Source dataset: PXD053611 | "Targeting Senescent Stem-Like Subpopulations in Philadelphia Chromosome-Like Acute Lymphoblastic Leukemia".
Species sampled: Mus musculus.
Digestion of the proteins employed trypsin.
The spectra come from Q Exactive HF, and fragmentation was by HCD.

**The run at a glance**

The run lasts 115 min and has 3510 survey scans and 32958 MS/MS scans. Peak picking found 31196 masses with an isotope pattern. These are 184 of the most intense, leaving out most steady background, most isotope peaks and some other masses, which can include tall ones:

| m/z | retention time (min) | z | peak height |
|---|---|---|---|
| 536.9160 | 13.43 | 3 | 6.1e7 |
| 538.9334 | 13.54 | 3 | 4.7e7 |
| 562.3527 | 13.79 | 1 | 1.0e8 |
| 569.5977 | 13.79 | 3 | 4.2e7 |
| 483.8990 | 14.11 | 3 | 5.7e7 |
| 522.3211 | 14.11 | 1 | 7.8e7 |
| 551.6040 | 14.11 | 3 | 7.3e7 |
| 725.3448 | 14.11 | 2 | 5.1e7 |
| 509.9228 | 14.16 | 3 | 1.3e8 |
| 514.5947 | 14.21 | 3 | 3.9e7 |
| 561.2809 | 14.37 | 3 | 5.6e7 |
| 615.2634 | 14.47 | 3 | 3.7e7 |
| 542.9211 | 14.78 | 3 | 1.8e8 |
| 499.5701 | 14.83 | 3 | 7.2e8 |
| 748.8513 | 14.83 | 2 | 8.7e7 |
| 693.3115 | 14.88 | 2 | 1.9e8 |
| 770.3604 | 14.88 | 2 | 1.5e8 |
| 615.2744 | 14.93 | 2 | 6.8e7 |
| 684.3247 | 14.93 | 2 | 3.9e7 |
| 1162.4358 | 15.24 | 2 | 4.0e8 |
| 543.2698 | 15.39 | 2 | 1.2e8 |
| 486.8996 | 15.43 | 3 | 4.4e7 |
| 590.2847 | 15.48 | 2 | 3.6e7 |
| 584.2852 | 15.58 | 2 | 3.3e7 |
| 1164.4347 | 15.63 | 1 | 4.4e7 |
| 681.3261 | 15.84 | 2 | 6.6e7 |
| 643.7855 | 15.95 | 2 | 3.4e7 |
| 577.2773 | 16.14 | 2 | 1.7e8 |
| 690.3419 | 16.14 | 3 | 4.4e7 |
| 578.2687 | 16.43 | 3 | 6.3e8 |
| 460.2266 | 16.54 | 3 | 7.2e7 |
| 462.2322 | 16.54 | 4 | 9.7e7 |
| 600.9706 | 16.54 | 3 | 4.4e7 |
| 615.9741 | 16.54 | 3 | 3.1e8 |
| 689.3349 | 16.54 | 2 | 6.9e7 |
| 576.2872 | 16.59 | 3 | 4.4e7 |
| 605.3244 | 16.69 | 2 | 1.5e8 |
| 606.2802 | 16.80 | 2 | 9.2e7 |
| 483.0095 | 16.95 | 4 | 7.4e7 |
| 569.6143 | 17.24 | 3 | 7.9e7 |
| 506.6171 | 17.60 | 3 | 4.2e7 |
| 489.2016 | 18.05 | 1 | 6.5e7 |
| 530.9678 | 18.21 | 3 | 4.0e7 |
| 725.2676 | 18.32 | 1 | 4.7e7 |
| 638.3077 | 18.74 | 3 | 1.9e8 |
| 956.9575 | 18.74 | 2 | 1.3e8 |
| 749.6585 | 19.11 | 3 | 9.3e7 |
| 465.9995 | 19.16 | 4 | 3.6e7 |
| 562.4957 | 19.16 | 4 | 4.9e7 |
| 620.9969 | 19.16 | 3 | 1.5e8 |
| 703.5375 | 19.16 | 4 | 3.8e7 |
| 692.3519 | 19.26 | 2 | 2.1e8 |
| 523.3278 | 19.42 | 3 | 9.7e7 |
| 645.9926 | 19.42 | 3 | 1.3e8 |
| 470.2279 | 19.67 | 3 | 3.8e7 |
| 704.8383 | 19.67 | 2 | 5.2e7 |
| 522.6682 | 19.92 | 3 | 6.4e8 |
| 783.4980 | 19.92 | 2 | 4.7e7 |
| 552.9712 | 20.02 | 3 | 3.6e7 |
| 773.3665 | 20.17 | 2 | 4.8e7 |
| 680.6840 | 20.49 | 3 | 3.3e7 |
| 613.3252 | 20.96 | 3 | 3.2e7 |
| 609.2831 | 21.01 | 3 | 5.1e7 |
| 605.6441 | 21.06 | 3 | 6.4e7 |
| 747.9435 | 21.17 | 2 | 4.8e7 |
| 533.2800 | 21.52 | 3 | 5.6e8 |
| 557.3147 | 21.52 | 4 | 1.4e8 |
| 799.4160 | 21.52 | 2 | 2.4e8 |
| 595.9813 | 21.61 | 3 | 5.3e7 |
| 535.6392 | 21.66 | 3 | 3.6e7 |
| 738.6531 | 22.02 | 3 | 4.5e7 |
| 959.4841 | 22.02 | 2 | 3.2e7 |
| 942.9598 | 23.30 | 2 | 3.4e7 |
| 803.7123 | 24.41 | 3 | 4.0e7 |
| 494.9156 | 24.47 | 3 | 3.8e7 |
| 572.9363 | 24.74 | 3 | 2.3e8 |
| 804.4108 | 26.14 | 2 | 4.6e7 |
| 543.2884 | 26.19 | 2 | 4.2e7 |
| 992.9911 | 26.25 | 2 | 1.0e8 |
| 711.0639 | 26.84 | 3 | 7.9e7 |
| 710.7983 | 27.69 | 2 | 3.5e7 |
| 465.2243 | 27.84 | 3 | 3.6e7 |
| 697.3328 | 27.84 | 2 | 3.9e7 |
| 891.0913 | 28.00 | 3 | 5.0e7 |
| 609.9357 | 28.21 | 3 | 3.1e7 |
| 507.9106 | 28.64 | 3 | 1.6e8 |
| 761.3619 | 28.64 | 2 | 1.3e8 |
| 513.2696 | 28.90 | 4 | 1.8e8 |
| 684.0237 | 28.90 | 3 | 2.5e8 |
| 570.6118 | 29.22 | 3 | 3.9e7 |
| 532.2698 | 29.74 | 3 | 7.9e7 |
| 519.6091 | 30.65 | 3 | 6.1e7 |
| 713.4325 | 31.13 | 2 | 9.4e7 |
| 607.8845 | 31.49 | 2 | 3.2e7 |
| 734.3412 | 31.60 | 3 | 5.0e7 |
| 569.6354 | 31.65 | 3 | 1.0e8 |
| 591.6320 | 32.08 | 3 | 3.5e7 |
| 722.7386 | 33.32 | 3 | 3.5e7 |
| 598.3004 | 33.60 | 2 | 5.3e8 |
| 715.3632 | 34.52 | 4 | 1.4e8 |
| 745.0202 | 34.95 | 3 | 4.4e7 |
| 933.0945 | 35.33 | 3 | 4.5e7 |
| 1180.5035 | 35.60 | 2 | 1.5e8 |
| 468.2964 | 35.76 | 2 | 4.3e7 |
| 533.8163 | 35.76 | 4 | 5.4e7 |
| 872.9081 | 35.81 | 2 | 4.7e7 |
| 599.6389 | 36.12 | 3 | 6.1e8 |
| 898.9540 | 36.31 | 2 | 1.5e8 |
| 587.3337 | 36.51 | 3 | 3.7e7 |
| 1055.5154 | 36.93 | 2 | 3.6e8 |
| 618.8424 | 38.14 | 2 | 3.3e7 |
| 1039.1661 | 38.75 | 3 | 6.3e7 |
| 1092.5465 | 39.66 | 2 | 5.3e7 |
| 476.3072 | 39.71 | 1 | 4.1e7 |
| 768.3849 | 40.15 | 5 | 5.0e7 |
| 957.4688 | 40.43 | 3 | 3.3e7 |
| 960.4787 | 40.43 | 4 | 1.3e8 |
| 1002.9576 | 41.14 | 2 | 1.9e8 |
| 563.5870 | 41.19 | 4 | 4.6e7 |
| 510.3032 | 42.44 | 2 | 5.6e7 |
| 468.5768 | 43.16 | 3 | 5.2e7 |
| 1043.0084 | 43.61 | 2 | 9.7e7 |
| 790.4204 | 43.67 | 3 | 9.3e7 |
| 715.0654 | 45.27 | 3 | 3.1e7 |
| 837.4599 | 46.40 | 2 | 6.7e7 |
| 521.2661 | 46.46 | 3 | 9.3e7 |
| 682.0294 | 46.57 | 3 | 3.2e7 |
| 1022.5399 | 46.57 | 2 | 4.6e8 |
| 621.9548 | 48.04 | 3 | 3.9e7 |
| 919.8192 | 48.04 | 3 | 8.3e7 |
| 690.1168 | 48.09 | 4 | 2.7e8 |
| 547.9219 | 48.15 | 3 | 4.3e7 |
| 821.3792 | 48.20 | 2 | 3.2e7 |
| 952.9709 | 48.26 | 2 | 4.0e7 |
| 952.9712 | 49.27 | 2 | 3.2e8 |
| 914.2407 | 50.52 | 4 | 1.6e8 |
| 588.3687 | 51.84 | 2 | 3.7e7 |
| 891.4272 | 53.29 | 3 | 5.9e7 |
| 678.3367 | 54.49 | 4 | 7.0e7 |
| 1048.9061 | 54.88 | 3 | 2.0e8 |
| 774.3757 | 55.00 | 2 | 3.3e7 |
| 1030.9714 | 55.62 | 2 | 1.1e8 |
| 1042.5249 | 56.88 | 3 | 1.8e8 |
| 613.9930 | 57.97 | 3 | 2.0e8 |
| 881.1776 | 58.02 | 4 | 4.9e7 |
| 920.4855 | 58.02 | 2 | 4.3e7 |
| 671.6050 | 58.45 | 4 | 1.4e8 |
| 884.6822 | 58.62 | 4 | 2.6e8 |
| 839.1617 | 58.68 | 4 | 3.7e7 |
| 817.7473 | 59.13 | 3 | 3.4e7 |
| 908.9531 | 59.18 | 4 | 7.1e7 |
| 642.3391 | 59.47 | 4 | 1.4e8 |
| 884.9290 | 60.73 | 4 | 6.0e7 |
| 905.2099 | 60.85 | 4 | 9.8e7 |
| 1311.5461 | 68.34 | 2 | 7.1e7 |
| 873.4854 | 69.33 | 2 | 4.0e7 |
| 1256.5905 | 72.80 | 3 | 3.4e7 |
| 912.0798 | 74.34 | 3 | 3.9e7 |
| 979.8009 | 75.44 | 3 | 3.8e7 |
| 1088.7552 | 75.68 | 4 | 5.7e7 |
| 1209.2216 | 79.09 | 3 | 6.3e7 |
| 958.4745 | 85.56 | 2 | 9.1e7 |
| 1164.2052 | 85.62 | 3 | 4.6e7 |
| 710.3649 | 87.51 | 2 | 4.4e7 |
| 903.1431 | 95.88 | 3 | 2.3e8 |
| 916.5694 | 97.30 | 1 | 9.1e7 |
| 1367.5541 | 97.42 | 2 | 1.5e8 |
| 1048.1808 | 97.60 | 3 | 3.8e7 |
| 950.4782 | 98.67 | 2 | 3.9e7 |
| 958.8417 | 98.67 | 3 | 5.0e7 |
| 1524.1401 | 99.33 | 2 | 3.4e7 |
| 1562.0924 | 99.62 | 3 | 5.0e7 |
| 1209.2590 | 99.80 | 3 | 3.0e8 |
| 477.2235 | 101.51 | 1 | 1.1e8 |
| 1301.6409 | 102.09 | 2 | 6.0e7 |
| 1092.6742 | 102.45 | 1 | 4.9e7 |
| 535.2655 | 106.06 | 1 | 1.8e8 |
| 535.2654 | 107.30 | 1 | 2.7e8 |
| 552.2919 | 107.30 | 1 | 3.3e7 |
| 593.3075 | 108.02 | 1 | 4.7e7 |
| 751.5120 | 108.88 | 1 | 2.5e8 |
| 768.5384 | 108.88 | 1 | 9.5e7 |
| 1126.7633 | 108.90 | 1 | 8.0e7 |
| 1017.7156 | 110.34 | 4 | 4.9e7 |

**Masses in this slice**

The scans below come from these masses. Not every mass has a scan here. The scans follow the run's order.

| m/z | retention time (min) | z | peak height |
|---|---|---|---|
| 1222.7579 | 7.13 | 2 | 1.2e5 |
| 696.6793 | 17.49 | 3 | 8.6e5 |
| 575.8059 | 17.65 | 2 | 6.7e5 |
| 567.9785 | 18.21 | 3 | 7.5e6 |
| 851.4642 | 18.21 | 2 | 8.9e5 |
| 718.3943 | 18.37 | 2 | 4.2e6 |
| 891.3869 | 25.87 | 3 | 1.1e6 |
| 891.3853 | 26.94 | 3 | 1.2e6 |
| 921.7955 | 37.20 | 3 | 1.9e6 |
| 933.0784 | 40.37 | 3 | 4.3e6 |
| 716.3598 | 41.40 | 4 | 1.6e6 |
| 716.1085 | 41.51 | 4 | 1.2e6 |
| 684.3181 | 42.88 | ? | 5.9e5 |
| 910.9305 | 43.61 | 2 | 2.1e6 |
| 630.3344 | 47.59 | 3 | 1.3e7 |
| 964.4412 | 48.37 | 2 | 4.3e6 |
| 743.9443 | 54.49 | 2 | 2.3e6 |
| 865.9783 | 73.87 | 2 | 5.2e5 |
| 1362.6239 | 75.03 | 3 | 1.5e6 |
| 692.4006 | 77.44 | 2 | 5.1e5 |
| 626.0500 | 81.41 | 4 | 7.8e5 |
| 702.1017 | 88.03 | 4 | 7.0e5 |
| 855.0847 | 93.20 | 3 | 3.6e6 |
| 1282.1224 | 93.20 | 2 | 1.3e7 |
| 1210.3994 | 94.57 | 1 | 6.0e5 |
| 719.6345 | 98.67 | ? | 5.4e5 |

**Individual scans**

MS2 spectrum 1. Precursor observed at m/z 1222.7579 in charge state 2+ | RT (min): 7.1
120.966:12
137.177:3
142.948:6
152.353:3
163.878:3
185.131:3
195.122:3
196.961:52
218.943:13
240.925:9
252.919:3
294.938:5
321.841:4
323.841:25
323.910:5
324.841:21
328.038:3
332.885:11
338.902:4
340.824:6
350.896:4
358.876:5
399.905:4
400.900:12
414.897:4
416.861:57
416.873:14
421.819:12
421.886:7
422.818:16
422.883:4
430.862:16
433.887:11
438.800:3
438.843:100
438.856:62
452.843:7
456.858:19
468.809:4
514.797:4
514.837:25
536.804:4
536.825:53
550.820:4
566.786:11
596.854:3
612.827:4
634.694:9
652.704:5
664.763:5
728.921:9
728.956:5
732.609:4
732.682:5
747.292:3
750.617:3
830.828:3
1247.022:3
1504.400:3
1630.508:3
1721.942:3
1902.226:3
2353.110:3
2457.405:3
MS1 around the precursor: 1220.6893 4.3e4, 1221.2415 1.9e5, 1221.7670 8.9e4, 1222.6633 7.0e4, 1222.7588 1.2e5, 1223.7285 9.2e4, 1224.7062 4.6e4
Interpreted peaks: no ion series assigned
Suggested sequence: no confident match

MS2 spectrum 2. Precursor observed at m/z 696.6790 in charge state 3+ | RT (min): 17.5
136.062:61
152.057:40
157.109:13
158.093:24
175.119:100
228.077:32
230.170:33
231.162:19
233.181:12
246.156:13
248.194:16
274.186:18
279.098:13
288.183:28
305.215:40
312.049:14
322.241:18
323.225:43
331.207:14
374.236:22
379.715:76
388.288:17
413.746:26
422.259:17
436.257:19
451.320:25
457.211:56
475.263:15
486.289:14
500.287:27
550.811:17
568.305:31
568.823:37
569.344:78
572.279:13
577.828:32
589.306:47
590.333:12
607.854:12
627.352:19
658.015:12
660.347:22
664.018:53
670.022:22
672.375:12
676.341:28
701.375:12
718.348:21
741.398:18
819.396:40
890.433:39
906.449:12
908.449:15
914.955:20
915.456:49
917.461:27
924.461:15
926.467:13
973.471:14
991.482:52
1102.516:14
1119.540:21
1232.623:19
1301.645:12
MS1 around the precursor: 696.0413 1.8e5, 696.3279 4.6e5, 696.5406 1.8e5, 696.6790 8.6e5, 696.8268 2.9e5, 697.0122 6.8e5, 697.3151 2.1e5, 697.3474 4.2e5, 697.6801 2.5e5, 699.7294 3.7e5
Interpreted peaks: 175.119 y1+ +R, 246.156 y2+ +A, 475.263 y4+ +TQ, 589.306 y5+ +N, 718.348 y6+ +E, 819.396 y7+ +T, 890.433 y8+ +A, 991.482 y9+ +T, 1119.540 y10+ +Q, 1232.623 y11+ +L, 231.162 b1++ +(tmtpro)-R, 288.183 b2++ +N, 157.109 y1-H2O+, 158.093 y1-NH3+, 572.279 y5-NH3+, 973.471 y9-H2O+, 1102.516 y10-NH3+, 1301.645 y12-H3PO4+, 672.375 b3-NH3+, 379.715 b4-H3PO4++, 436.257 b5-H3PO4++, 500.287 b6-H3PO4++, 550.811 b7-H3PO4++, 701.375 b10-H3PO4++, 664.018 parent-H3PO4+++, 305.215 tag ion
Suggested sequence: (tmtpro)-RNNS(ph)LQTATENTQAR [99%]

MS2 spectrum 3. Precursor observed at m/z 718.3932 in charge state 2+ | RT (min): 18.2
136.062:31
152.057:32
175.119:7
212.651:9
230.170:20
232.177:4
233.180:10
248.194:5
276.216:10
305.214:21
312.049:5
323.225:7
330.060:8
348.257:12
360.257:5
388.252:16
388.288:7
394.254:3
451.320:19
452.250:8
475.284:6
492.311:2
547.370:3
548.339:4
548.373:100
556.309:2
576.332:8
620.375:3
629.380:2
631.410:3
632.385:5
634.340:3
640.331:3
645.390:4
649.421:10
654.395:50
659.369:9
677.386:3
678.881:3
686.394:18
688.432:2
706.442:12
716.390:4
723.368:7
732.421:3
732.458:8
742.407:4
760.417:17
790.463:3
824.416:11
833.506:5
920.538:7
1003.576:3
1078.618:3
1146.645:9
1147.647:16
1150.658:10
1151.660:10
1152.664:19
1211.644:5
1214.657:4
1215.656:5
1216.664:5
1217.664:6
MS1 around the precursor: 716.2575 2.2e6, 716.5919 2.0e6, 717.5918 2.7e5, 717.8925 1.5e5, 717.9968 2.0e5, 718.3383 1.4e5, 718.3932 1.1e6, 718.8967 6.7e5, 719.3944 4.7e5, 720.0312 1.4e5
Interpreted peaks: 451.320 y1+ +K(tmtpro), 548.373 y2+ +P, 649.421 y3+ +T, 452.250 b1+ +(tmtpro)-M(ox), 640.331 b3+ +ST, 631.410 y3-H2O+, 732.458 y4-CH4SO+, 833.506 y5-CH4SO+, 920.538 y6-CH4SO+, 475.284 b2-CH4SO+, 576.332 b3-CH4SO+, 723.368 b4-CH4SO+, 824.416 b5-CH4SO+, 686.394 parent-CH4SO++, 305.214 tag ion
Suggested sequence: (tmtpro)-M(ox)STM(ox)TPK(tmtpro) [99%]

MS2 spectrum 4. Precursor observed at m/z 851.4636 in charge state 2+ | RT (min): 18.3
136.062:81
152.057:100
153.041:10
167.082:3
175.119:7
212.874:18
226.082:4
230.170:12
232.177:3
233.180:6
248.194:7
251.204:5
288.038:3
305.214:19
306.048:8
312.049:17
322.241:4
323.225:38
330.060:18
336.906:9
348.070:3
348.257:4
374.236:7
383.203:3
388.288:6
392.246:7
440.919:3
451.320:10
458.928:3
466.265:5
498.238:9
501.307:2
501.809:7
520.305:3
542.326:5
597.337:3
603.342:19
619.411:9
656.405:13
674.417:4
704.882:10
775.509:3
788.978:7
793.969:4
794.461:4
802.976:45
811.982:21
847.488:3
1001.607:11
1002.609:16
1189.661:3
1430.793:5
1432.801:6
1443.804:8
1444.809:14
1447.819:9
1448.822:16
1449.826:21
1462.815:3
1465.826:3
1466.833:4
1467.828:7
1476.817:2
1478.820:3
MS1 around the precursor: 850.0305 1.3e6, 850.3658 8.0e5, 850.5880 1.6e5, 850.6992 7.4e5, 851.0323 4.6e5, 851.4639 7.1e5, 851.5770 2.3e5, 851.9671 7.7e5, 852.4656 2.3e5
Interpreted peaks: 451.320 y1+ +K(tmtpro), 619.411 y3+ +PA, 775.509 y4+ +R, 1001.607 y6+ +PE, 501.307 y6++, 392.246 b1+ +(tmtpro)-S, 520.305 b2+ +Q, 603.342 b3-H3PO4+, 305.214 tag ion
Suggested sequence: (tmtpro)-SQT(ph)PERPAK(tmtpro) [90%]

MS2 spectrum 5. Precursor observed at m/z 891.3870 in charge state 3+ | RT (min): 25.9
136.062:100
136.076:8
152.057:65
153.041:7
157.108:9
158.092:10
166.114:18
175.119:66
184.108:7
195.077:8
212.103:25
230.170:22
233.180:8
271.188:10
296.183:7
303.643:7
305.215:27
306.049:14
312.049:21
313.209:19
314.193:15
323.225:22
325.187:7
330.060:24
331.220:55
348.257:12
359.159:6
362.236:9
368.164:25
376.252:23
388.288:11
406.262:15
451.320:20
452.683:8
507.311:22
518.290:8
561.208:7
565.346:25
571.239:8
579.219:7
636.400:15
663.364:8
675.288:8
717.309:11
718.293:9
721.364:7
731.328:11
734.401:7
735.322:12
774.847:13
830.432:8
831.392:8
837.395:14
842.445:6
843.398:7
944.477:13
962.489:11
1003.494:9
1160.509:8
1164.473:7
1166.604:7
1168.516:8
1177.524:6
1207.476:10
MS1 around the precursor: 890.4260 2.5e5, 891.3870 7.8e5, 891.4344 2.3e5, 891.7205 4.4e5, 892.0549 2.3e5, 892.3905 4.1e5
Interpreted peaks: 175.119 y1+ +R, 331.220 y2+ +R, 166.114 y2++, 303.643 y4++ +C(cam)D, 735.322 y5+ +E, 368.164 y5++, 571.239 y8++ +YQD, 406.262 b1+ +(tmtpro)-T, 507.311 b2+ +T, 157.108 y1-H2O+, 158.092 y1-NH3+, 313.209 y2-H2O+, 314.193 y2-NH3+, 717.309 y5-H2O+, 718.293 y5-NH3+, 359.159 y5-H2O++, 663.364 b4-H3PO4+, 734.401 b5-H3PO4+, 962.489 b7-H3PO4+, 325.187 int. PNL, 561.208 int. EC(cam)DR, 136.076 immonium Y, 305.215 tag ion
Suggested sequence: (tmtpro)-TTS(ph)SANNPNLM(ox)YQDEC(cam)DRR [55%]; else (tmtpro)-TTSS(ph)ANNPNLM(ox)YQDEC(cam)DRR [40%]
Localization is not certain.

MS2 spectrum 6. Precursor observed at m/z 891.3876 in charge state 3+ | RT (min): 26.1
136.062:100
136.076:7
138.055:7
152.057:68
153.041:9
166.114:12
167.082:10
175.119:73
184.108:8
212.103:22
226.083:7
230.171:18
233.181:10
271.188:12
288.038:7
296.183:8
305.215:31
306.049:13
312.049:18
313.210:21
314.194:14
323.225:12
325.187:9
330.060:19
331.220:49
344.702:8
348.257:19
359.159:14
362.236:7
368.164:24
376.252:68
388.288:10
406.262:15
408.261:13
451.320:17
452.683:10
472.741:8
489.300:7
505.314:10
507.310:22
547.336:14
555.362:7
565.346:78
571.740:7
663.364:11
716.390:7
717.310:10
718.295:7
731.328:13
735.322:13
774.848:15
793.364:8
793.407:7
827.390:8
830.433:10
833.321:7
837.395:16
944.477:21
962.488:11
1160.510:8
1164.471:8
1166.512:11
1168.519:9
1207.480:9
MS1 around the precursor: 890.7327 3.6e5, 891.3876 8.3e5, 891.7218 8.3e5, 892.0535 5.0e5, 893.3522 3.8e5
Interpreted peaks: 175.119 y1+ +R, 331.220 y2+ +R, 166.114 y2++, 735.322 y5+ +EC(cam)D, 368.164 y5++, 406.262 b1+ +(tmtpro)-T, 507.310 b2+ +T, 313.210 y2-H2O+, 314.194 y2-NH3+, 717.310 y5-H2O+, 718.295 y5-NH3+, 359.159 y5-H2O++, 833.321 y6-NH3+, 489.300 b2-H2O+, 663.364 b4-H3PO4+, 962.488 b7-H3PO4+, 325.187 int. PNL, 136.076 immonium Y, 305.215 tag ion
Suggested sequence: (tmtpro)-TTS(ph)SANNPNLM(ox)YQDEC(cam)DRR [45%]; else (tmtpro)-TTSS(ph)ANNPNLM(ox)YQDEC(cam)DRR [40%]
Localization is not certain.

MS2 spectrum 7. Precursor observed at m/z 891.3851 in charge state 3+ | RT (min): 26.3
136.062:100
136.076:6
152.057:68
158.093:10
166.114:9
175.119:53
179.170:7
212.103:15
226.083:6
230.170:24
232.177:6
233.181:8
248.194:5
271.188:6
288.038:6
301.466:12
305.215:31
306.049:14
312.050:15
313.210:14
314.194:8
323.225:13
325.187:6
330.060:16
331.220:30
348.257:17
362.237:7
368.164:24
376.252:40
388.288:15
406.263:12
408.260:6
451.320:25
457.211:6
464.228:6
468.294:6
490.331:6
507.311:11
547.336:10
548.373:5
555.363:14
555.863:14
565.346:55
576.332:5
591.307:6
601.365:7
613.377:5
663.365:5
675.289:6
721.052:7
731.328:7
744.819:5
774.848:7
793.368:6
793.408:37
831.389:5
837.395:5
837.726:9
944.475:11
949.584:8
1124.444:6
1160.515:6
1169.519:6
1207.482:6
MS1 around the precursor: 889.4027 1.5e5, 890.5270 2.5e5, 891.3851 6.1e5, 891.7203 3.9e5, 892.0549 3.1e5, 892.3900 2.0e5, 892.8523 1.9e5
Interpreted peaks: 175.119 y1+ +R, 331.220 y2+ +R, 166.114 y2++, 368.164 y5++ +EC(cam)D, 406.263 b1+ +(tmtpro)-T, 507.311 b2+ +T, 158.093 y1-NH3+, 313.210 y2-H2O+, 314.194 y2-NH3+, 1124.444 y8-NH3+, 576.332 b3-H3PO4+, 663.365 b4-H3PO4+, 136.076 immonium Y, 305.215 tag ion
Suggested sequence: (tmtpro)-TTS(ph)SANNPNLM(ox)YQDEC(cam)DRR [55%]; else (tmtpro)-TTSS(ph)ANNPNLM(ox)YQDEC(cam)DRR [30%]
Localization is not certain.

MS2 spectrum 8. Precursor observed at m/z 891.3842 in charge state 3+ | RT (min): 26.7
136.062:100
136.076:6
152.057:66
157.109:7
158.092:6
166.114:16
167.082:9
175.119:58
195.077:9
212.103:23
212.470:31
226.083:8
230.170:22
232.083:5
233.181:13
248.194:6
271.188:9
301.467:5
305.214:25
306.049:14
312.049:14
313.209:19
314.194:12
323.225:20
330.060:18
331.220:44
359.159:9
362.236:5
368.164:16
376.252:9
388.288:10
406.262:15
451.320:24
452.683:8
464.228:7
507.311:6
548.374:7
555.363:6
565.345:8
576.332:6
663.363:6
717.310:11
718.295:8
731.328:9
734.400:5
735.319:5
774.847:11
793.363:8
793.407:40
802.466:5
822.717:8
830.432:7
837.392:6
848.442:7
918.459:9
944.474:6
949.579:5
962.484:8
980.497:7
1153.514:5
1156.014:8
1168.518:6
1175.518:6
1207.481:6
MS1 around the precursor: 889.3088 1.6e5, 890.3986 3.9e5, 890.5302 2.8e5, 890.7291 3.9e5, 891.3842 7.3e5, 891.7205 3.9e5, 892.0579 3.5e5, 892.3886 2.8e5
Interpreted peaks: 175.119 y1+ +R, 331.220 y2+ +R, 166.114 y2++, 735.319 y5+ +EC(cam)D, 368.164 y5++, 406.262 b1+ +(tmtpro)-T, 507.311 b2+ +T, 157.109 y1-H2O+, 158.092 y1-NH3+, 313.209 y2-H2O+, 314.194 y2-NH3+, 717.310 y5-H2O+, 718.295 y5-NH3+, 359.159 y5-H2O++, 576.332 b3-H3PO4+, 663.363 b4-H3PO4+, 734.400 b5-H3PO4+, 848.442 b6-H3PO4+, 962.484 b7-H3PO4+, 136.076 immonium Y, 305.214 tag ion
Suggested sequence: (tmtpro)-TTS(ph)SANNPNLM(ox)YQDEC(cam)DRR [60%]; else (tmtpro)-TTSS(ph)ANNPNLM(ox)YQDEC(cam)DRR [35%]
Localization is not certain.

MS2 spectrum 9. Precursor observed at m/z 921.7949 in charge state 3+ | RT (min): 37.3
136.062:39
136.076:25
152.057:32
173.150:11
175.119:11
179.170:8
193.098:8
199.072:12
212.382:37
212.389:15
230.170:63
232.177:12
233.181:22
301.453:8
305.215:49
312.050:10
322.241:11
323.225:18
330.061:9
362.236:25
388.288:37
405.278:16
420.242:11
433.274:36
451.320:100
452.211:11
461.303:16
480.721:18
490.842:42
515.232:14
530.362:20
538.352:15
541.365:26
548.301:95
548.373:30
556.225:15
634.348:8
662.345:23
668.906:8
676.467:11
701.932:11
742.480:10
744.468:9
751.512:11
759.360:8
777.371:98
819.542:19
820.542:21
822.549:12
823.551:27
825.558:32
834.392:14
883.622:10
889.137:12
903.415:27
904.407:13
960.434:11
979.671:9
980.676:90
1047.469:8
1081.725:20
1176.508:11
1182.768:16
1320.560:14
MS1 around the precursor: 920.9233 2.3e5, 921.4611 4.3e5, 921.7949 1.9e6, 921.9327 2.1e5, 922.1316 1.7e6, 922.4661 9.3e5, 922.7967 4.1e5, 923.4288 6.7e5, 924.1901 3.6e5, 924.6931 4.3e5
Interpreted peaks: 451.320 y1+ +K(tmtpro), 883.622 y2+ +K(tmtpro), 980.676 y3+ +P, 490.842 y3++, 1081.725 y4+ +T, 541.365 y4++, 1182.768 y5+ +T, 701.932 y7++ +GY, 362.236 b1+ +(tmtpro)-G, 433.274 b2+ +A, 548.301 b3+ +D, 662.345 b4+ +N, 777.371 b5+ +D, 834.392 b6+ +G, 759.360 b5-H2O+, 903.415 b7-H3PO4+, 960.434 b8-H3PO4+, 1047.469 b9-H3PO4+, 1176.508 b10-H3PO4+, 1320.560 b12-H3PO4+, 405.278 a2+, 634.348 a4+, 889.137 parent-H3PO4+++, 530.362 int. PK(tmtpro), 136.076 immonium Y, 305.215 tag ion
Suggested sequence: (tmtpro)-GADNDGS(ph)GSESGYTTPK(tmtpro)K(tmtpro) [95%]

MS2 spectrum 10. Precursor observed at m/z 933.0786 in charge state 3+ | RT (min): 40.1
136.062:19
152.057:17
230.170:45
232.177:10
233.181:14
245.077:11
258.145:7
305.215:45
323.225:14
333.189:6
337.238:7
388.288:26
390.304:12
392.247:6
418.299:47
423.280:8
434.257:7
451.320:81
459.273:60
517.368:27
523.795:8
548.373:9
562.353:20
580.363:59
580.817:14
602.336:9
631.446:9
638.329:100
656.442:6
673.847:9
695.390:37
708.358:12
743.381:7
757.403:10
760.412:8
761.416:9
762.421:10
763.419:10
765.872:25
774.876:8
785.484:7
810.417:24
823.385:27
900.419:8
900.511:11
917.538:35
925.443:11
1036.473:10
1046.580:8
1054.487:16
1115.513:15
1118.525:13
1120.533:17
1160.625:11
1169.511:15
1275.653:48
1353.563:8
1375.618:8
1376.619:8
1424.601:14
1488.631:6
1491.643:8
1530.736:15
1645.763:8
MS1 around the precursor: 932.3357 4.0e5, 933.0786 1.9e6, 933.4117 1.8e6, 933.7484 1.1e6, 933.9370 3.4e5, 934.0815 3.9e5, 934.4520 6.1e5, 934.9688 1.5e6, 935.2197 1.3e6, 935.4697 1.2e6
Interpreted peaks: 451.320 y1+ +K(tmtpro), 580.363 y2+ +E, 695.390 y3+ +D, 810.417 y4+ +D, 925.443 y5+ +D, 1054.487 y6+ +E, 1169.511 y7+ +D, 418.299 b1+ +(tmtpro)-L, 517.368 b2+ +V, 337.238 b3++ +R, 917.538 b5+ +ED, 459.273 b5++, 1046.580 b6+ +E, 523.795 b6++, 1160.625 b7+ +N, 580.817 b7++, 1275.653 b8+ +D, 638.329 b8++, 673.847 b9++ +A, 562.353 y2-H2O+, 1036.473 y6-H2O+, 1353.563 y9-H3PO4+, 1424.601 y10-H3PO4+, 656.442 b3-NH3+, 785.484 b4-NH3+, 900.511 b5-NH3+, 708.358 b10-H3PO4++, 1530.736 b11-H3PO4+, 765.872 b11-H3PO4++, 1645.763 b12-H3PO4+, 823.385 b12-H3PO4++, 390.304 a1+, 900.419 parent-H3PO4+++, 245.077 int. ED, 305.215 tag ion
Suggested sequence: (tmtpro)-LVREDENDAS(ph)DDEDDDEK(tmtpro) [99%]

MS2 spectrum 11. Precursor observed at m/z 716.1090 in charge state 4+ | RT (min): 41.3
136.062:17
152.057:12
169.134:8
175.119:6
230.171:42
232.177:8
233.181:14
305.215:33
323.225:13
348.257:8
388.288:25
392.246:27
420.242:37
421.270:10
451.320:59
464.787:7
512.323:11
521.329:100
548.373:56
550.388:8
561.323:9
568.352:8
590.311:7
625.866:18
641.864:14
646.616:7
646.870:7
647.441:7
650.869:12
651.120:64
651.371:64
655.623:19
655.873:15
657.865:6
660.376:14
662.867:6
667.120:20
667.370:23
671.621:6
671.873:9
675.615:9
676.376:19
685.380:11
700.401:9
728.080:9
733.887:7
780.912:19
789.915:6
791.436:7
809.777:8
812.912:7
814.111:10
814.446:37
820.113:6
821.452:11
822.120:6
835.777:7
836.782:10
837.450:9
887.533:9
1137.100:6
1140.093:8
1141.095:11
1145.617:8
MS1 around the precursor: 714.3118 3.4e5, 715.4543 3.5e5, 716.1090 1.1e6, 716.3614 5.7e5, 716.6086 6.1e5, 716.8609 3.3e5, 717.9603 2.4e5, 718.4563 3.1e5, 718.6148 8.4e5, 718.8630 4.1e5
Interpreted peaks: 451.320 y1+ +K(tmtpro), 548.373 y2+ +P, 421.270 y4++ +HR, 464.787 y5++ +S, 521.329 y6++ +L, 650.869 y9++ +GSD, 420.242 b1+ +(tmtpro)-D, 512.323 y6-H2O++, 641.864 y9-H2O++, 685.380 y10-H3PO4++, 392.246 a1+, 305.215 tag ion
Suggested sequence: (tmtpro)-DM(ox)S(ph)LK(tmtpro)DS(ph)GSDLSHRPK(tmtpro) [45%]; else (tmtpro)-DM(ox)SLK(tmtpro)DS(ph)GS(ph)DLSHRPK(tmtpro) [30%]; else (tmtpro)-DM(ox)S(ph)LK(tmtpro)DSGS(ph)DLSHRPK(tmtpro) [20%]
Localization is not certain.

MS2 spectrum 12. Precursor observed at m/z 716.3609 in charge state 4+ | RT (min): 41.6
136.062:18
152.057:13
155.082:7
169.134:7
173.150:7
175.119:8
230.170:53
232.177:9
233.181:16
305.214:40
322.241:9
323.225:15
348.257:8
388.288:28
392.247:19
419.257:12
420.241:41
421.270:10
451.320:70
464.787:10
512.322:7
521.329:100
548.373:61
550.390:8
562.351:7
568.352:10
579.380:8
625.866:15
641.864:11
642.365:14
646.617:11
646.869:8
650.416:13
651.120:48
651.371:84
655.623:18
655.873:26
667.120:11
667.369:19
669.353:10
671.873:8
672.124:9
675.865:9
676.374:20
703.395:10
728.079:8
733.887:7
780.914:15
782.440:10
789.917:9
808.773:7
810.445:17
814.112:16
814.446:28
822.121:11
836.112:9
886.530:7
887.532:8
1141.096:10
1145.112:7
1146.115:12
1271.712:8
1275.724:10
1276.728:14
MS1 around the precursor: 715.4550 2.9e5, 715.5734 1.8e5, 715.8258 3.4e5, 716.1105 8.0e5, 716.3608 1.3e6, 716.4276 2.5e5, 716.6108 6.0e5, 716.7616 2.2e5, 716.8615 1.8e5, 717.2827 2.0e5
Interpreted peaks: 451.320 y1+ +K(tmtpro), 548.373 y2+ +P, 421.270 y4++ +HR, 464.787 y5++ +S, 521.329 y6++ +L, 420.241 b1+ +(tmtpro)-D, 512.322 y6-H2O++, 641.864 y9-H3PO4++, 703.395 b4-CH4SO+, 392.247 a1+, 305.214 tag ion, 642.365 y9-H3PO4++ isotope
Suggested sequence: (tmtpro)-DM(ox)SLK(tmtpro)DS(ph)GS(ph)DLSHRPK(tmtpro) picked at isotope +1 [55%]; else (tmtpro)-DM(ox)S(ph)LK(tmtpro)DSGS(ph)DLSHRPK(tmtpro) picked at isotope +1 [20%]; else (tmtpro)-DM(ox)S(ph)LK(tmtpro)DS(ph)GSDLSHRPK(tmtpro) picked at isotope +1 [5%]
Localization is not certain.

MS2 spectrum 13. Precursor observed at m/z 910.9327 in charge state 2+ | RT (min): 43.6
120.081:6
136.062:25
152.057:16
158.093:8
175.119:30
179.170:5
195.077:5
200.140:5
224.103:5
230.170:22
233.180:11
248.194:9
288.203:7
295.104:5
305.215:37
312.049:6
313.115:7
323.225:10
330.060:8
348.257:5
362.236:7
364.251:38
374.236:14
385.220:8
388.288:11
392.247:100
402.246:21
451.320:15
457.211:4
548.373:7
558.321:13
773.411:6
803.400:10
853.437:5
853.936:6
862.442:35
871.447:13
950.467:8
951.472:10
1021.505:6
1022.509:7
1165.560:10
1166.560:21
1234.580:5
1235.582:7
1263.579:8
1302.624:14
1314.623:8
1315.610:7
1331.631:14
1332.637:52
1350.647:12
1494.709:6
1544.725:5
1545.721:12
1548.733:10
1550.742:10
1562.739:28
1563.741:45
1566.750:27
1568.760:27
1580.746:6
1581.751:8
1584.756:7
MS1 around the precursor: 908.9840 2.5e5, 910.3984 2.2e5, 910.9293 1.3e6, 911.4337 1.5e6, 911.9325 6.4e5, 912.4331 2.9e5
Interpreted peaks: 175.119 y1+ +R, 288.203 y2+ +L, 402.246 y3+ +N, 803.400 y7+, 950.467 y8+ +F, 1021.505 y9+ +A, 1165.560 y11+ +GS, 392.247 b1+ +(tmtpro)-S, 158.093 y1-NH3+, 385.220 y3-NH3+, 1234.580 y12-H3PO4+, 1331.631 y13-H3PO4+, 558.321 b3-H3PO4+, 773.411 b6-H3PO4+, 364.251 a1+, 120.081 immonium F, 305.215 tag ion, 1022.509 y9+ isotope, 1235.582 y12-H3PO4+ isotope
Suggested sequence: (tmtpro)-SPS(ph)GSAFGSQENLR [95%]

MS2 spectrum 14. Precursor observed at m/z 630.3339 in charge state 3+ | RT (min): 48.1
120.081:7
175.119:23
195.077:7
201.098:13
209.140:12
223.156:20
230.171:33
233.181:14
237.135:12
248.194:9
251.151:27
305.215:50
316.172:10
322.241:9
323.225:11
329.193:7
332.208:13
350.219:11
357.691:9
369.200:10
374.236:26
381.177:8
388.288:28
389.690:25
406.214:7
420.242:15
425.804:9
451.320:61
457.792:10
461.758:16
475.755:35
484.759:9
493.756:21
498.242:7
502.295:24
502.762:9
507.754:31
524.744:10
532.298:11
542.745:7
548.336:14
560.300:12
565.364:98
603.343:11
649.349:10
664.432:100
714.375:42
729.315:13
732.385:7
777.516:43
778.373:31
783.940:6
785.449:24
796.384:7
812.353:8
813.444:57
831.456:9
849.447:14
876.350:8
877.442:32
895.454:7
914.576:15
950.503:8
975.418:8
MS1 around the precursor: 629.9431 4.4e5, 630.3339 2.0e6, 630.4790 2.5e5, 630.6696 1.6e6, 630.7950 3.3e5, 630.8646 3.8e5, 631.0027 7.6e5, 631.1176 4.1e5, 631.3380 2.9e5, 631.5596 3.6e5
Interpreted peaks: 451.320 y1+ +K(tmtpro), 565.364 y2+ +N, 664.432 y3+ +V, 777.516 y4+ +L, 914.576 y5+ +H, 457.792 y5++, 729.315 b3+ +(tmtpro)-S(ph)QE, 876.350 b4+ +M(ox), 975.418 b5+ +V, 548.336 y2-NH3+, 502.295 b2-H3PO4+, 778.373 b4-H3PO4+, 812.353 b4-CH4SO+, 877.442 b5-H3PO4+, 507.754 b6-H3PO4++, 350.219 int. VHL, 305.215 tag ion
Suggested sequence: (tmtpro)-S(ph)QEM(ox)VHLVNK(tmtpro) [99%]

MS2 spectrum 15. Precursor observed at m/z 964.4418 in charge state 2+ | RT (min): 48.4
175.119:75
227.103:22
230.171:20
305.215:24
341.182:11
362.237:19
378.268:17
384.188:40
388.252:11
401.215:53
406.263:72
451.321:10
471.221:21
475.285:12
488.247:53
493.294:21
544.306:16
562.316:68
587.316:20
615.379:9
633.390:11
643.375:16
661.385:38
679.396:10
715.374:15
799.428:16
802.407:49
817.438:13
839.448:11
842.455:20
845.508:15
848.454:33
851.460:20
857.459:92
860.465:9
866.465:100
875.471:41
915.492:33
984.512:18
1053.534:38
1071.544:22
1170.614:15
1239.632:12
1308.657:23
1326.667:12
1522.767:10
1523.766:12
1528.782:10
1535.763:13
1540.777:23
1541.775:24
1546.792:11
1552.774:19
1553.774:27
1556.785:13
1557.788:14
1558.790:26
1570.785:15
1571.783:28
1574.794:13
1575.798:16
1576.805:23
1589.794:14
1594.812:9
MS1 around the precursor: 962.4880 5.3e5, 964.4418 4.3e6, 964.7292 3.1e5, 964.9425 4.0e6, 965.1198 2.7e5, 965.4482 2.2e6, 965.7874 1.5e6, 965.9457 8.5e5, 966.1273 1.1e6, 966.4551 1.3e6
Interpreted peaks: 175.119 y1+ +R, 401.215 y3+ +PE, 488.247 y4+ +S, 587.316 y5+ +V, 715.374 y6+ +Q, 802.407 y7+ +S, 915.492 y8+ +I, 406.263 b1+ +(tmtpro)-T, 493.294 b2+ +S, 384.188 y3-NH3+, 471.221 y4-NH3+, 984.512 y9-H3PO4+, 1071.544 y10-H3PO4+, 1170.614 y11-H3PO4+, 475.285 b2-H2O+, 562.316 b3-H3PO4+, 661.385 b4-H3PO4+, 378.268 a1+, 227.103 int. PE, 305.215 tag ion
Suggested sequence: (tmtpro)-TSS(ph)VSS(ph)ISQVSPER [90%]; else (tmtpro)-TSS(ph)VS(ph)SISQVSPER [5%]
Localization is not certain.

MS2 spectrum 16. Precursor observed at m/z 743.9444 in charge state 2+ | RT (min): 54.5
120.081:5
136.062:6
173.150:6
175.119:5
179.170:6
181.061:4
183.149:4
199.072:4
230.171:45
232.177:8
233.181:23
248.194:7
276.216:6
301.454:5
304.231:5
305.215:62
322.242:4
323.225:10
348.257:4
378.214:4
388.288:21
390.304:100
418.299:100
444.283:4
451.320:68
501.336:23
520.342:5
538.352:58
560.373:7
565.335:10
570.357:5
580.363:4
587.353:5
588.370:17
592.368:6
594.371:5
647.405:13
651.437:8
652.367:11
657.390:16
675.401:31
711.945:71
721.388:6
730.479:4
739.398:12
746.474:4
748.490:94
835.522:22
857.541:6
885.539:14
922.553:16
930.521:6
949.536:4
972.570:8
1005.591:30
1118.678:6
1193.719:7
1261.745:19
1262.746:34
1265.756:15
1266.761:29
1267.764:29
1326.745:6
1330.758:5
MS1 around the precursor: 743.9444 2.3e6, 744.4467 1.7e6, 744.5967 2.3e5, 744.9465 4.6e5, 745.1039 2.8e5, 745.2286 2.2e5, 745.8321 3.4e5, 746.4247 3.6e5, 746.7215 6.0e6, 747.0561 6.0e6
Interpreted peaks: 451.320 y1+ +K(tmtpro), 538.352 y2+ +S, 651.437 y3+ +L, 748.490 y4+ +P, 835.522 y5+ +S, 922.553 y6+ +S, 418.299 b1+ +(tmtpro)-I, 565.335 b2+ +M(ox), 652.367 b3+ +S, 739.398 b4+ +S, 949.536 b6+ +PL, 520.342 y2-H2O+, 730.479 y4-H2O+, 1005.591 y7-CH4SO+, 501.336 b2-CH4SO+, 588.370 b3-CH4SO+, 675.401 b4-CH4SO+, 721.388 b4-H2O+, 885.539 b6-CH4SO+, 972.570 b7-CH4SO+, 390.304 a1+, 711.945 parent-CH4SO++, 305.215 tag ion
Suggested sequence: (tmtpro)-IM(ox)SSPLSK(tmtpro) [99%]

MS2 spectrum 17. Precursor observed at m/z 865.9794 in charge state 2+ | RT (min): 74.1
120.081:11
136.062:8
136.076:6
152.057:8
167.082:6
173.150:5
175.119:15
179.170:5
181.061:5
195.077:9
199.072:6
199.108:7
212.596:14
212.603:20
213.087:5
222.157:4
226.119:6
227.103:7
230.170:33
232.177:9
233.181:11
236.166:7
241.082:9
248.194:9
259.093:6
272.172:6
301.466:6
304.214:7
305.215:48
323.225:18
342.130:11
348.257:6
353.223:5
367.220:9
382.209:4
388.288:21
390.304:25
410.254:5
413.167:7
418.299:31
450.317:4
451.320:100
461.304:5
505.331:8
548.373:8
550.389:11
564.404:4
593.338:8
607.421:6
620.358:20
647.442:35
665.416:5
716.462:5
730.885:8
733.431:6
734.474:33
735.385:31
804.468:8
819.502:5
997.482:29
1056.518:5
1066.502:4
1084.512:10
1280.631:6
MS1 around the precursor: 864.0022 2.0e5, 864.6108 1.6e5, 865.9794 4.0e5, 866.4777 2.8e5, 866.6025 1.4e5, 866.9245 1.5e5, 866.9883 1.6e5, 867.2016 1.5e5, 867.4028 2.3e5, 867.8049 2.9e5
Interpreted peaks: 451.320 y1+ +K(tmtpro), 550.389 y2+ +V, 647.442 y3+ +P, 734.474 y4+ +S, 418.299 b1+ +(tmtpro)-L, 505.331 b2+ +S, 620.358 b3+ +D, 735.385 b4+ +D, 997.482 b6+ +FD, 1084.512 b7+ +S, 1280.631 b9+ +PV, 716.462 y4-H2O+, 1066.502 b7-H2O+, 390.304 a1+, 1056.518 a7+, 120.081 immonium F, 305.215 tag ion
Suggested sequence: (tmtpro)-LSDDFDSPVK(tmtpro) [99%]

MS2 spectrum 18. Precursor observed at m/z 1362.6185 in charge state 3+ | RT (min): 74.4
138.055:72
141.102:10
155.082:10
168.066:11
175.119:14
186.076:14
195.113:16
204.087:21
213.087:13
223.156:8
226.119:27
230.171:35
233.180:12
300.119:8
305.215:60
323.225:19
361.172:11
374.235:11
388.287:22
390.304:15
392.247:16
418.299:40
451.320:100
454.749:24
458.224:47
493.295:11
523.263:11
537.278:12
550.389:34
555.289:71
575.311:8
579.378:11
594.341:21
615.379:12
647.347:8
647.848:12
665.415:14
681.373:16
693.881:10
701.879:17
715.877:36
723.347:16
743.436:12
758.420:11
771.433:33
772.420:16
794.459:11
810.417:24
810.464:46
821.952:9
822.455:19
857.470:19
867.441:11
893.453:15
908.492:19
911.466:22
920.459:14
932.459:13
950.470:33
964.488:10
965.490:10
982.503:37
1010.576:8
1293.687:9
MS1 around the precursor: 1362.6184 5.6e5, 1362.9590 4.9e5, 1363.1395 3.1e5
Interpreted peaks: no ion series assigned
Suggested sequence: unidentified

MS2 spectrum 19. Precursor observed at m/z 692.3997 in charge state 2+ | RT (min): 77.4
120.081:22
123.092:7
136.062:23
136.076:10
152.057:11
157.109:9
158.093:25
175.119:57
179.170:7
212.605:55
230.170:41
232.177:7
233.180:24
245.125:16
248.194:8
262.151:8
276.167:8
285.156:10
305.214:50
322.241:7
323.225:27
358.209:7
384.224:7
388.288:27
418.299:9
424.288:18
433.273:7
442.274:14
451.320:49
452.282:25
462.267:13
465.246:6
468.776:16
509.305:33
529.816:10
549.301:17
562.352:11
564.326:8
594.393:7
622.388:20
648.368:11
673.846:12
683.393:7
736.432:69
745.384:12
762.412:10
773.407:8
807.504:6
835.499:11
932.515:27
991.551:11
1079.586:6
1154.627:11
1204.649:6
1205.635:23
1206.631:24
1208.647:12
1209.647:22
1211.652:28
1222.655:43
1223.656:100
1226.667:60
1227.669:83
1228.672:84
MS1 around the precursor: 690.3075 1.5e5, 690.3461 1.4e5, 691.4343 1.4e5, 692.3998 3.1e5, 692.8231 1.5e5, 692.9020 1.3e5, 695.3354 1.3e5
Interpreted peaks: 175.119 y1+ +R, 262.151 y2+ +S, 462.267 y4+ +SI, 549.301 y5+ +S, 648.368 y6+ +V, 762.412 y7+ +N, 932.515 y9+ +GL, 452.282 b1+ +(tmtpro)-F, 509.305 b2+ +G, 622.388 b3+ +L, 736.432 b4+ +N, 835.499 b5+ +V, 157.109 y1-H2O+, 158.093 y1-NH3+, 245.125 y2-NH3+, 358.209 y3-NH3+, 745.384 y7-NH3+, 991.551 b7-H2O+, 424.288 a1+, 594.393 a3+, 807.504 a5+, 683.393 parent-H2O++, 285.156 int. GLN, 384.224 int. GLNV, 120.081 immonium F, 305.214 tag ion
Suggested sequence: (tmtpro)-FGLNVSSISR [99%]

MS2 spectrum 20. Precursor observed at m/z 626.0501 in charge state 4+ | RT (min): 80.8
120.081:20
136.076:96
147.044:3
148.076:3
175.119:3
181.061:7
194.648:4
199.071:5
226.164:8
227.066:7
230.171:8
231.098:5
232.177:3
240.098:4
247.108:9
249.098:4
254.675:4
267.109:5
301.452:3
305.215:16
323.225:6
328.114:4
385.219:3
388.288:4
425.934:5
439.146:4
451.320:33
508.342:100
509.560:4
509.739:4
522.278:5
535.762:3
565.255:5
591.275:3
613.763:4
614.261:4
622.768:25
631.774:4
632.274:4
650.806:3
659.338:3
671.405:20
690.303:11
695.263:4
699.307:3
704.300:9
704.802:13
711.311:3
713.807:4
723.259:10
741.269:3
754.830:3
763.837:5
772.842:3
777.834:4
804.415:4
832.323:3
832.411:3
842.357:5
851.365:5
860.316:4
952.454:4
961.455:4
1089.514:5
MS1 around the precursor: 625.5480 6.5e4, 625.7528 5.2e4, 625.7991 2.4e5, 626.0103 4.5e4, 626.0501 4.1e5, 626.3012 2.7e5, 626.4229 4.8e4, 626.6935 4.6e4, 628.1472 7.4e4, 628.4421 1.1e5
Interpreted peaks: 451.320 y1+ +K(tmtpro), 226.164 y1++, 508.342 y2+ +G, 254.675 y2++, 671.405 y3+ +Y, 741.269 b6+, 631.774 b10++, 851.365 b13++ +YFE, 227.066 b2-H2O+, 328.114 b3-H2O+, 723.259 b6-H2O+, 860.316 b7-H2O+, 565.255 b9-H2O++, 622.768 b10-H2O++, 704.300 b11-H2O++, 777.834 b12-H2O++, 842.357 b13-H2O++, 231.098 int. TE, 249.098 int. EH-H2O, 267.109 int. EH, 385.219 int. LRD, 522.278 int. HLRD, 120.081 immonium F, 136.076 immonium Y, 305.215 tag ion, 632.274 b10++ isotope, 704.802 b11-H2O++ isotope
Suggested sequence: EDTEEHHLRDYFEEYGK(tmtpro) [60%]

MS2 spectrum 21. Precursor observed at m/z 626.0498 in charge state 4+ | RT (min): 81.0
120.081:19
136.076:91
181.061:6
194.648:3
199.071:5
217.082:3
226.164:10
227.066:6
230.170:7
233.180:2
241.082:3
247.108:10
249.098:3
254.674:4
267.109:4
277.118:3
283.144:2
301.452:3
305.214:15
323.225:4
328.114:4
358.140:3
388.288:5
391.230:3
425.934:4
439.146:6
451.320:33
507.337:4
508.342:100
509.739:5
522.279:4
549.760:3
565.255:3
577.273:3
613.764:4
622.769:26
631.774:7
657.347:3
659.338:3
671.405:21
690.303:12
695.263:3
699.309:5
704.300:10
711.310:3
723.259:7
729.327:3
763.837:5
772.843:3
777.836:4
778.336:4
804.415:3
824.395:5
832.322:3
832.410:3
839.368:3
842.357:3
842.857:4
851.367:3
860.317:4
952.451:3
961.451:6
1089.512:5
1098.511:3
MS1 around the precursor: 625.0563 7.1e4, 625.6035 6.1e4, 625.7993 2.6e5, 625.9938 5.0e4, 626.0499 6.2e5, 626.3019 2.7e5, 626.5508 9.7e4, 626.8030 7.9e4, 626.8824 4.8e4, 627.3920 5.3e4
Interpreted peaks: 451.320 y1+ +K(tmtpro), 226.164 y1++, 508.342 y2+ +G, 254.674 y2++, 671.405 y3+ +Y, 631.774 b10++, 851.367 b13++ +YFE, 227.066 b2-H2O+, 328.114 b3-H2O+, 723.259 b6-H2O+, 860.317 b7-H2O+, 565.255 b9-H2O++, 622.769 b10-H2O++, 704.300 b11-H2O++, 777.836 b12-H2O++, 842.357 b13-H2O++, 217.082 a2+, 249.098 int. EH-H2O, 267.109 int. EH, 277.118 int. FE, 522.279 int. HLRD, 120.081 immonium F, 136.076 immonium Y, 305.214 tag ion, 778.336 b12-H2O++ isotope, 842.857 b13-H2O++ isotope
Suggested sequence: EDTEEHHLRDYFEEYGK(tmtpro) [50%]

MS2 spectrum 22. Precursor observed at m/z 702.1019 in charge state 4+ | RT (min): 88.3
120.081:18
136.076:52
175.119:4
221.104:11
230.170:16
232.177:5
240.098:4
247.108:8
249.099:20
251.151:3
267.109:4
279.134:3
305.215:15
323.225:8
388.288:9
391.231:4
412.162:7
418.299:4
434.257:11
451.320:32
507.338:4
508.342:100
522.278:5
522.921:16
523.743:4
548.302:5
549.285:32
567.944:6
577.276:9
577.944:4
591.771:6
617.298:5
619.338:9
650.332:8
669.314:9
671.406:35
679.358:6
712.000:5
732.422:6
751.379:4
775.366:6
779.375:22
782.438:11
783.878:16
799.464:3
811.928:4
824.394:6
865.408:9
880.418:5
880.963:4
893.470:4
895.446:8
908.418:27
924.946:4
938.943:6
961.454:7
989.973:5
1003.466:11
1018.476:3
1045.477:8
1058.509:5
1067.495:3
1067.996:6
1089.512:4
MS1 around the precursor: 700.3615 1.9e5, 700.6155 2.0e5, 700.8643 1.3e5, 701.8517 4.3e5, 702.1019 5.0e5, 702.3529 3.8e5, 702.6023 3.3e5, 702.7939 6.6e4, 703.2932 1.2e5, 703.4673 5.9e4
Interpreted peaks: 451.320 y1+ +K(tmtpro), 508.342 y2+ +G, 671.406 y3+ +Y, 799.464 y4+ +Q, 811.928 y10++, 434.257 b1+ +(tmtpro)-E, 549.285 b2+ +D, 650.332 b3+ +T, 779.375 b4+ +E, 908.418 b5+ +E, 1045.477 b6+ +H, 591.771 b7++ +H, 783.878 b10++ +LRD, 522.921 b10+++, 865.408 b11++ +Y, 577.276 b11+++, 938.943 b12++ +F, 1003.466 b13++ +E, 669.314 b13+++, 1067.495 b14++ +Q, 712.000 b14+++, 782.438 y4-NH3+, 775.366 b10-NH3++, 751.379 a4+, 880.418 a5+, 249.099 int. EH-H2O, 251.151 int. HL, 267.109 int. EH, 522.278 int. HLRD, 120.081 immonium F, 136.076 immonium Y, 305.215 tag ion, 1067.996 b14++ isotope
Suggested sequence: (tmtpro)-EDTEEHHLRDYFEQYGK(tmtpro) picked at isotope +1 [90%]

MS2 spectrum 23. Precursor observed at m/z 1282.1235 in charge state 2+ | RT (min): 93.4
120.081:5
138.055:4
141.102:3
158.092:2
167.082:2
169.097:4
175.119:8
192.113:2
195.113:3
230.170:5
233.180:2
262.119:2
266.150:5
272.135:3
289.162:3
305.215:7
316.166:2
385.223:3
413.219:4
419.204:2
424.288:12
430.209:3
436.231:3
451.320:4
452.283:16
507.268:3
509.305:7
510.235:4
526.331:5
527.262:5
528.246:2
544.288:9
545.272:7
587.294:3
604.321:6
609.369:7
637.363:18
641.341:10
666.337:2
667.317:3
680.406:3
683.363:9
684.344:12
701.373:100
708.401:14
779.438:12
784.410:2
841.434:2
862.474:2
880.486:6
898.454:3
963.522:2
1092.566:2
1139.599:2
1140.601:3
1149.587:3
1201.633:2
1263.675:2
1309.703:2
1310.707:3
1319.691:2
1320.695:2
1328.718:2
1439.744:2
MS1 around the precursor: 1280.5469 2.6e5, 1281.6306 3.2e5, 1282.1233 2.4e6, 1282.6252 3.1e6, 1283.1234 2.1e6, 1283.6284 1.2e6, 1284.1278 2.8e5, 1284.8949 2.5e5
Interpreted peaks: 175.119 y1+ +R, 289.162 y2+ +N, 436.231 y3+ +F, 507.268 y4+ +A, 604.321 y5+ +P, 701.373 y6+ +P, 452.283 b1+ +(tmtpro)-F, 509.305 b2+ +G, 637.363 b3+ +Q, 708.401 b4+ +A, 779.438 b5+ +A, 880.486 b6+ +T, 158.092 y1-NH3+, 272.135 y2-NH3+, 419.204 y3-NH3+, 587.294 y5-NH3+, 684.344 y6-NH3+, 784.410 y7-H3PO4+, 841.434 y8-H3PO4+, 898.454 y9-H3PO4+, 1139.599 y12-H3PO4+, 667.317 y13-NH3++, 1309.703 y14-H3PO4+, 862.474 b6-H2O+, 963.522 b7-CH4SO+, 1092.566 b8-CH4SO+, 1149.587 b9-CH4SO+, 1319.691 b11-CH4SO+, 424.288 a1+, 609.369 a3+, 680.406 a4+, 141.102 int. PA-CO, 169.097 int. PA, 195.113 int. PP, 262.119 int. FN, 266.150 int. PPA, 316.166 int. PAF, 413.219 int. PPAF, 430.209 int. PAFN, 527.262 int. PPAFN, 120.081 immonium F, 305.215 tag ion, 1140.601 y12-H3PO4+ isotope, 1310.707 y14-H3PO4+ isotope, 1320.695 b11-CH4SO+ isotope
Suggested sequence: (tmtpro)-FGQAATM(ox)EGIGAIGGT(ph)PPAFNR [99%]

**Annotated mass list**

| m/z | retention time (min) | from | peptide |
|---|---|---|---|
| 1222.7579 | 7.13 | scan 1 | not assigned |
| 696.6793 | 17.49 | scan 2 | (tmtpro)-RNNS(ph)LQTATENTQAR |
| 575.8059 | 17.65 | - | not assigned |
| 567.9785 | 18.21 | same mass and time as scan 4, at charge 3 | (tmtpro)-SQT(ph)PERPAK(tmtpro) |
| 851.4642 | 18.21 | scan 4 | (tmtpro)-SQT(ph)PERPAK(tmtpro) |
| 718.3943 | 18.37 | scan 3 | (tmtpro)-M(ox)STM(ox)TPK(tmtpro) |
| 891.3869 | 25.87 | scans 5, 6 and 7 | (tmtpro)-TTS(ph)SANNPNLM(ox)YQDEC(cam)DRR (site uncertain) |
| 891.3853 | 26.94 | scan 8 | (tmtpro)-TTS(ph)SANNPNLM(ox)YQDEC(cam)DRR (site uncertain) |
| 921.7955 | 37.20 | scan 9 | (tmtpro)-GADNDGS(ph)GSESGYTTPK(tmtpro)K(tmtpro) |
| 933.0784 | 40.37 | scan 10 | (tmtpro)-LVREDENDAS(ph)DDEDDDEK(tmtpro) |
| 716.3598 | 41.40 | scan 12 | (tmtpro)-DM(ox)SLK(tmtpro)DS(ph)GS(ph)DLSHRPK(tmtpro) picked at isotope +1 (site uncertain) |
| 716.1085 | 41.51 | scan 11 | (tmtpro)-DM(ox)S(ph)LK(tmtpro)DS(ph)GSDLSHRPK(tmtpro) (site uncertain) |
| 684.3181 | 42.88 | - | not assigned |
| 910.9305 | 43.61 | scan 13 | (tmtpro)-SPS(ph)GSAFGSQENLR |
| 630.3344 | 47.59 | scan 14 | (tmtpro)-S(ph)QEM(ox)VHLVNK(tmtpro) |
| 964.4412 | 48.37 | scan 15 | (tmtpro)-TSS(ph)VSS(ph)ISQVSPER (site uncertain) |
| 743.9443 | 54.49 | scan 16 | (tmtpro)-IM(ox)SSPLSK(tmtpro) |
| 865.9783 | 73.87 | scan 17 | (tmtpro)-LSDDFDSPVK(tmtpro) |
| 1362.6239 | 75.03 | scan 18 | not assigned |
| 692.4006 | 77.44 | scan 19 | (tmtpro)-FGLNVSSISR |
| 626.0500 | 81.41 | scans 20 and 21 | EDTEEHHLRDYFEEYGK(tmtpro) (uncertain) |
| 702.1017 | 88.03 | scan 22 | (tmtpro)-EDTEEHHLRDYFEQYGK(tmtpro) picked at isotope +1 |
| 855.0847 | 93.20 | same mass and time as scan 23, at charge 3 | (tmtpro)-FGQAATM(ox)EGIGAIGGT(ph)PPAFNR |
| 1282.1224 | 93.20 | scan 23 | (tmtpro)-FGQAATM(ox)EGIGAIGGT(ph)PPAFNR |
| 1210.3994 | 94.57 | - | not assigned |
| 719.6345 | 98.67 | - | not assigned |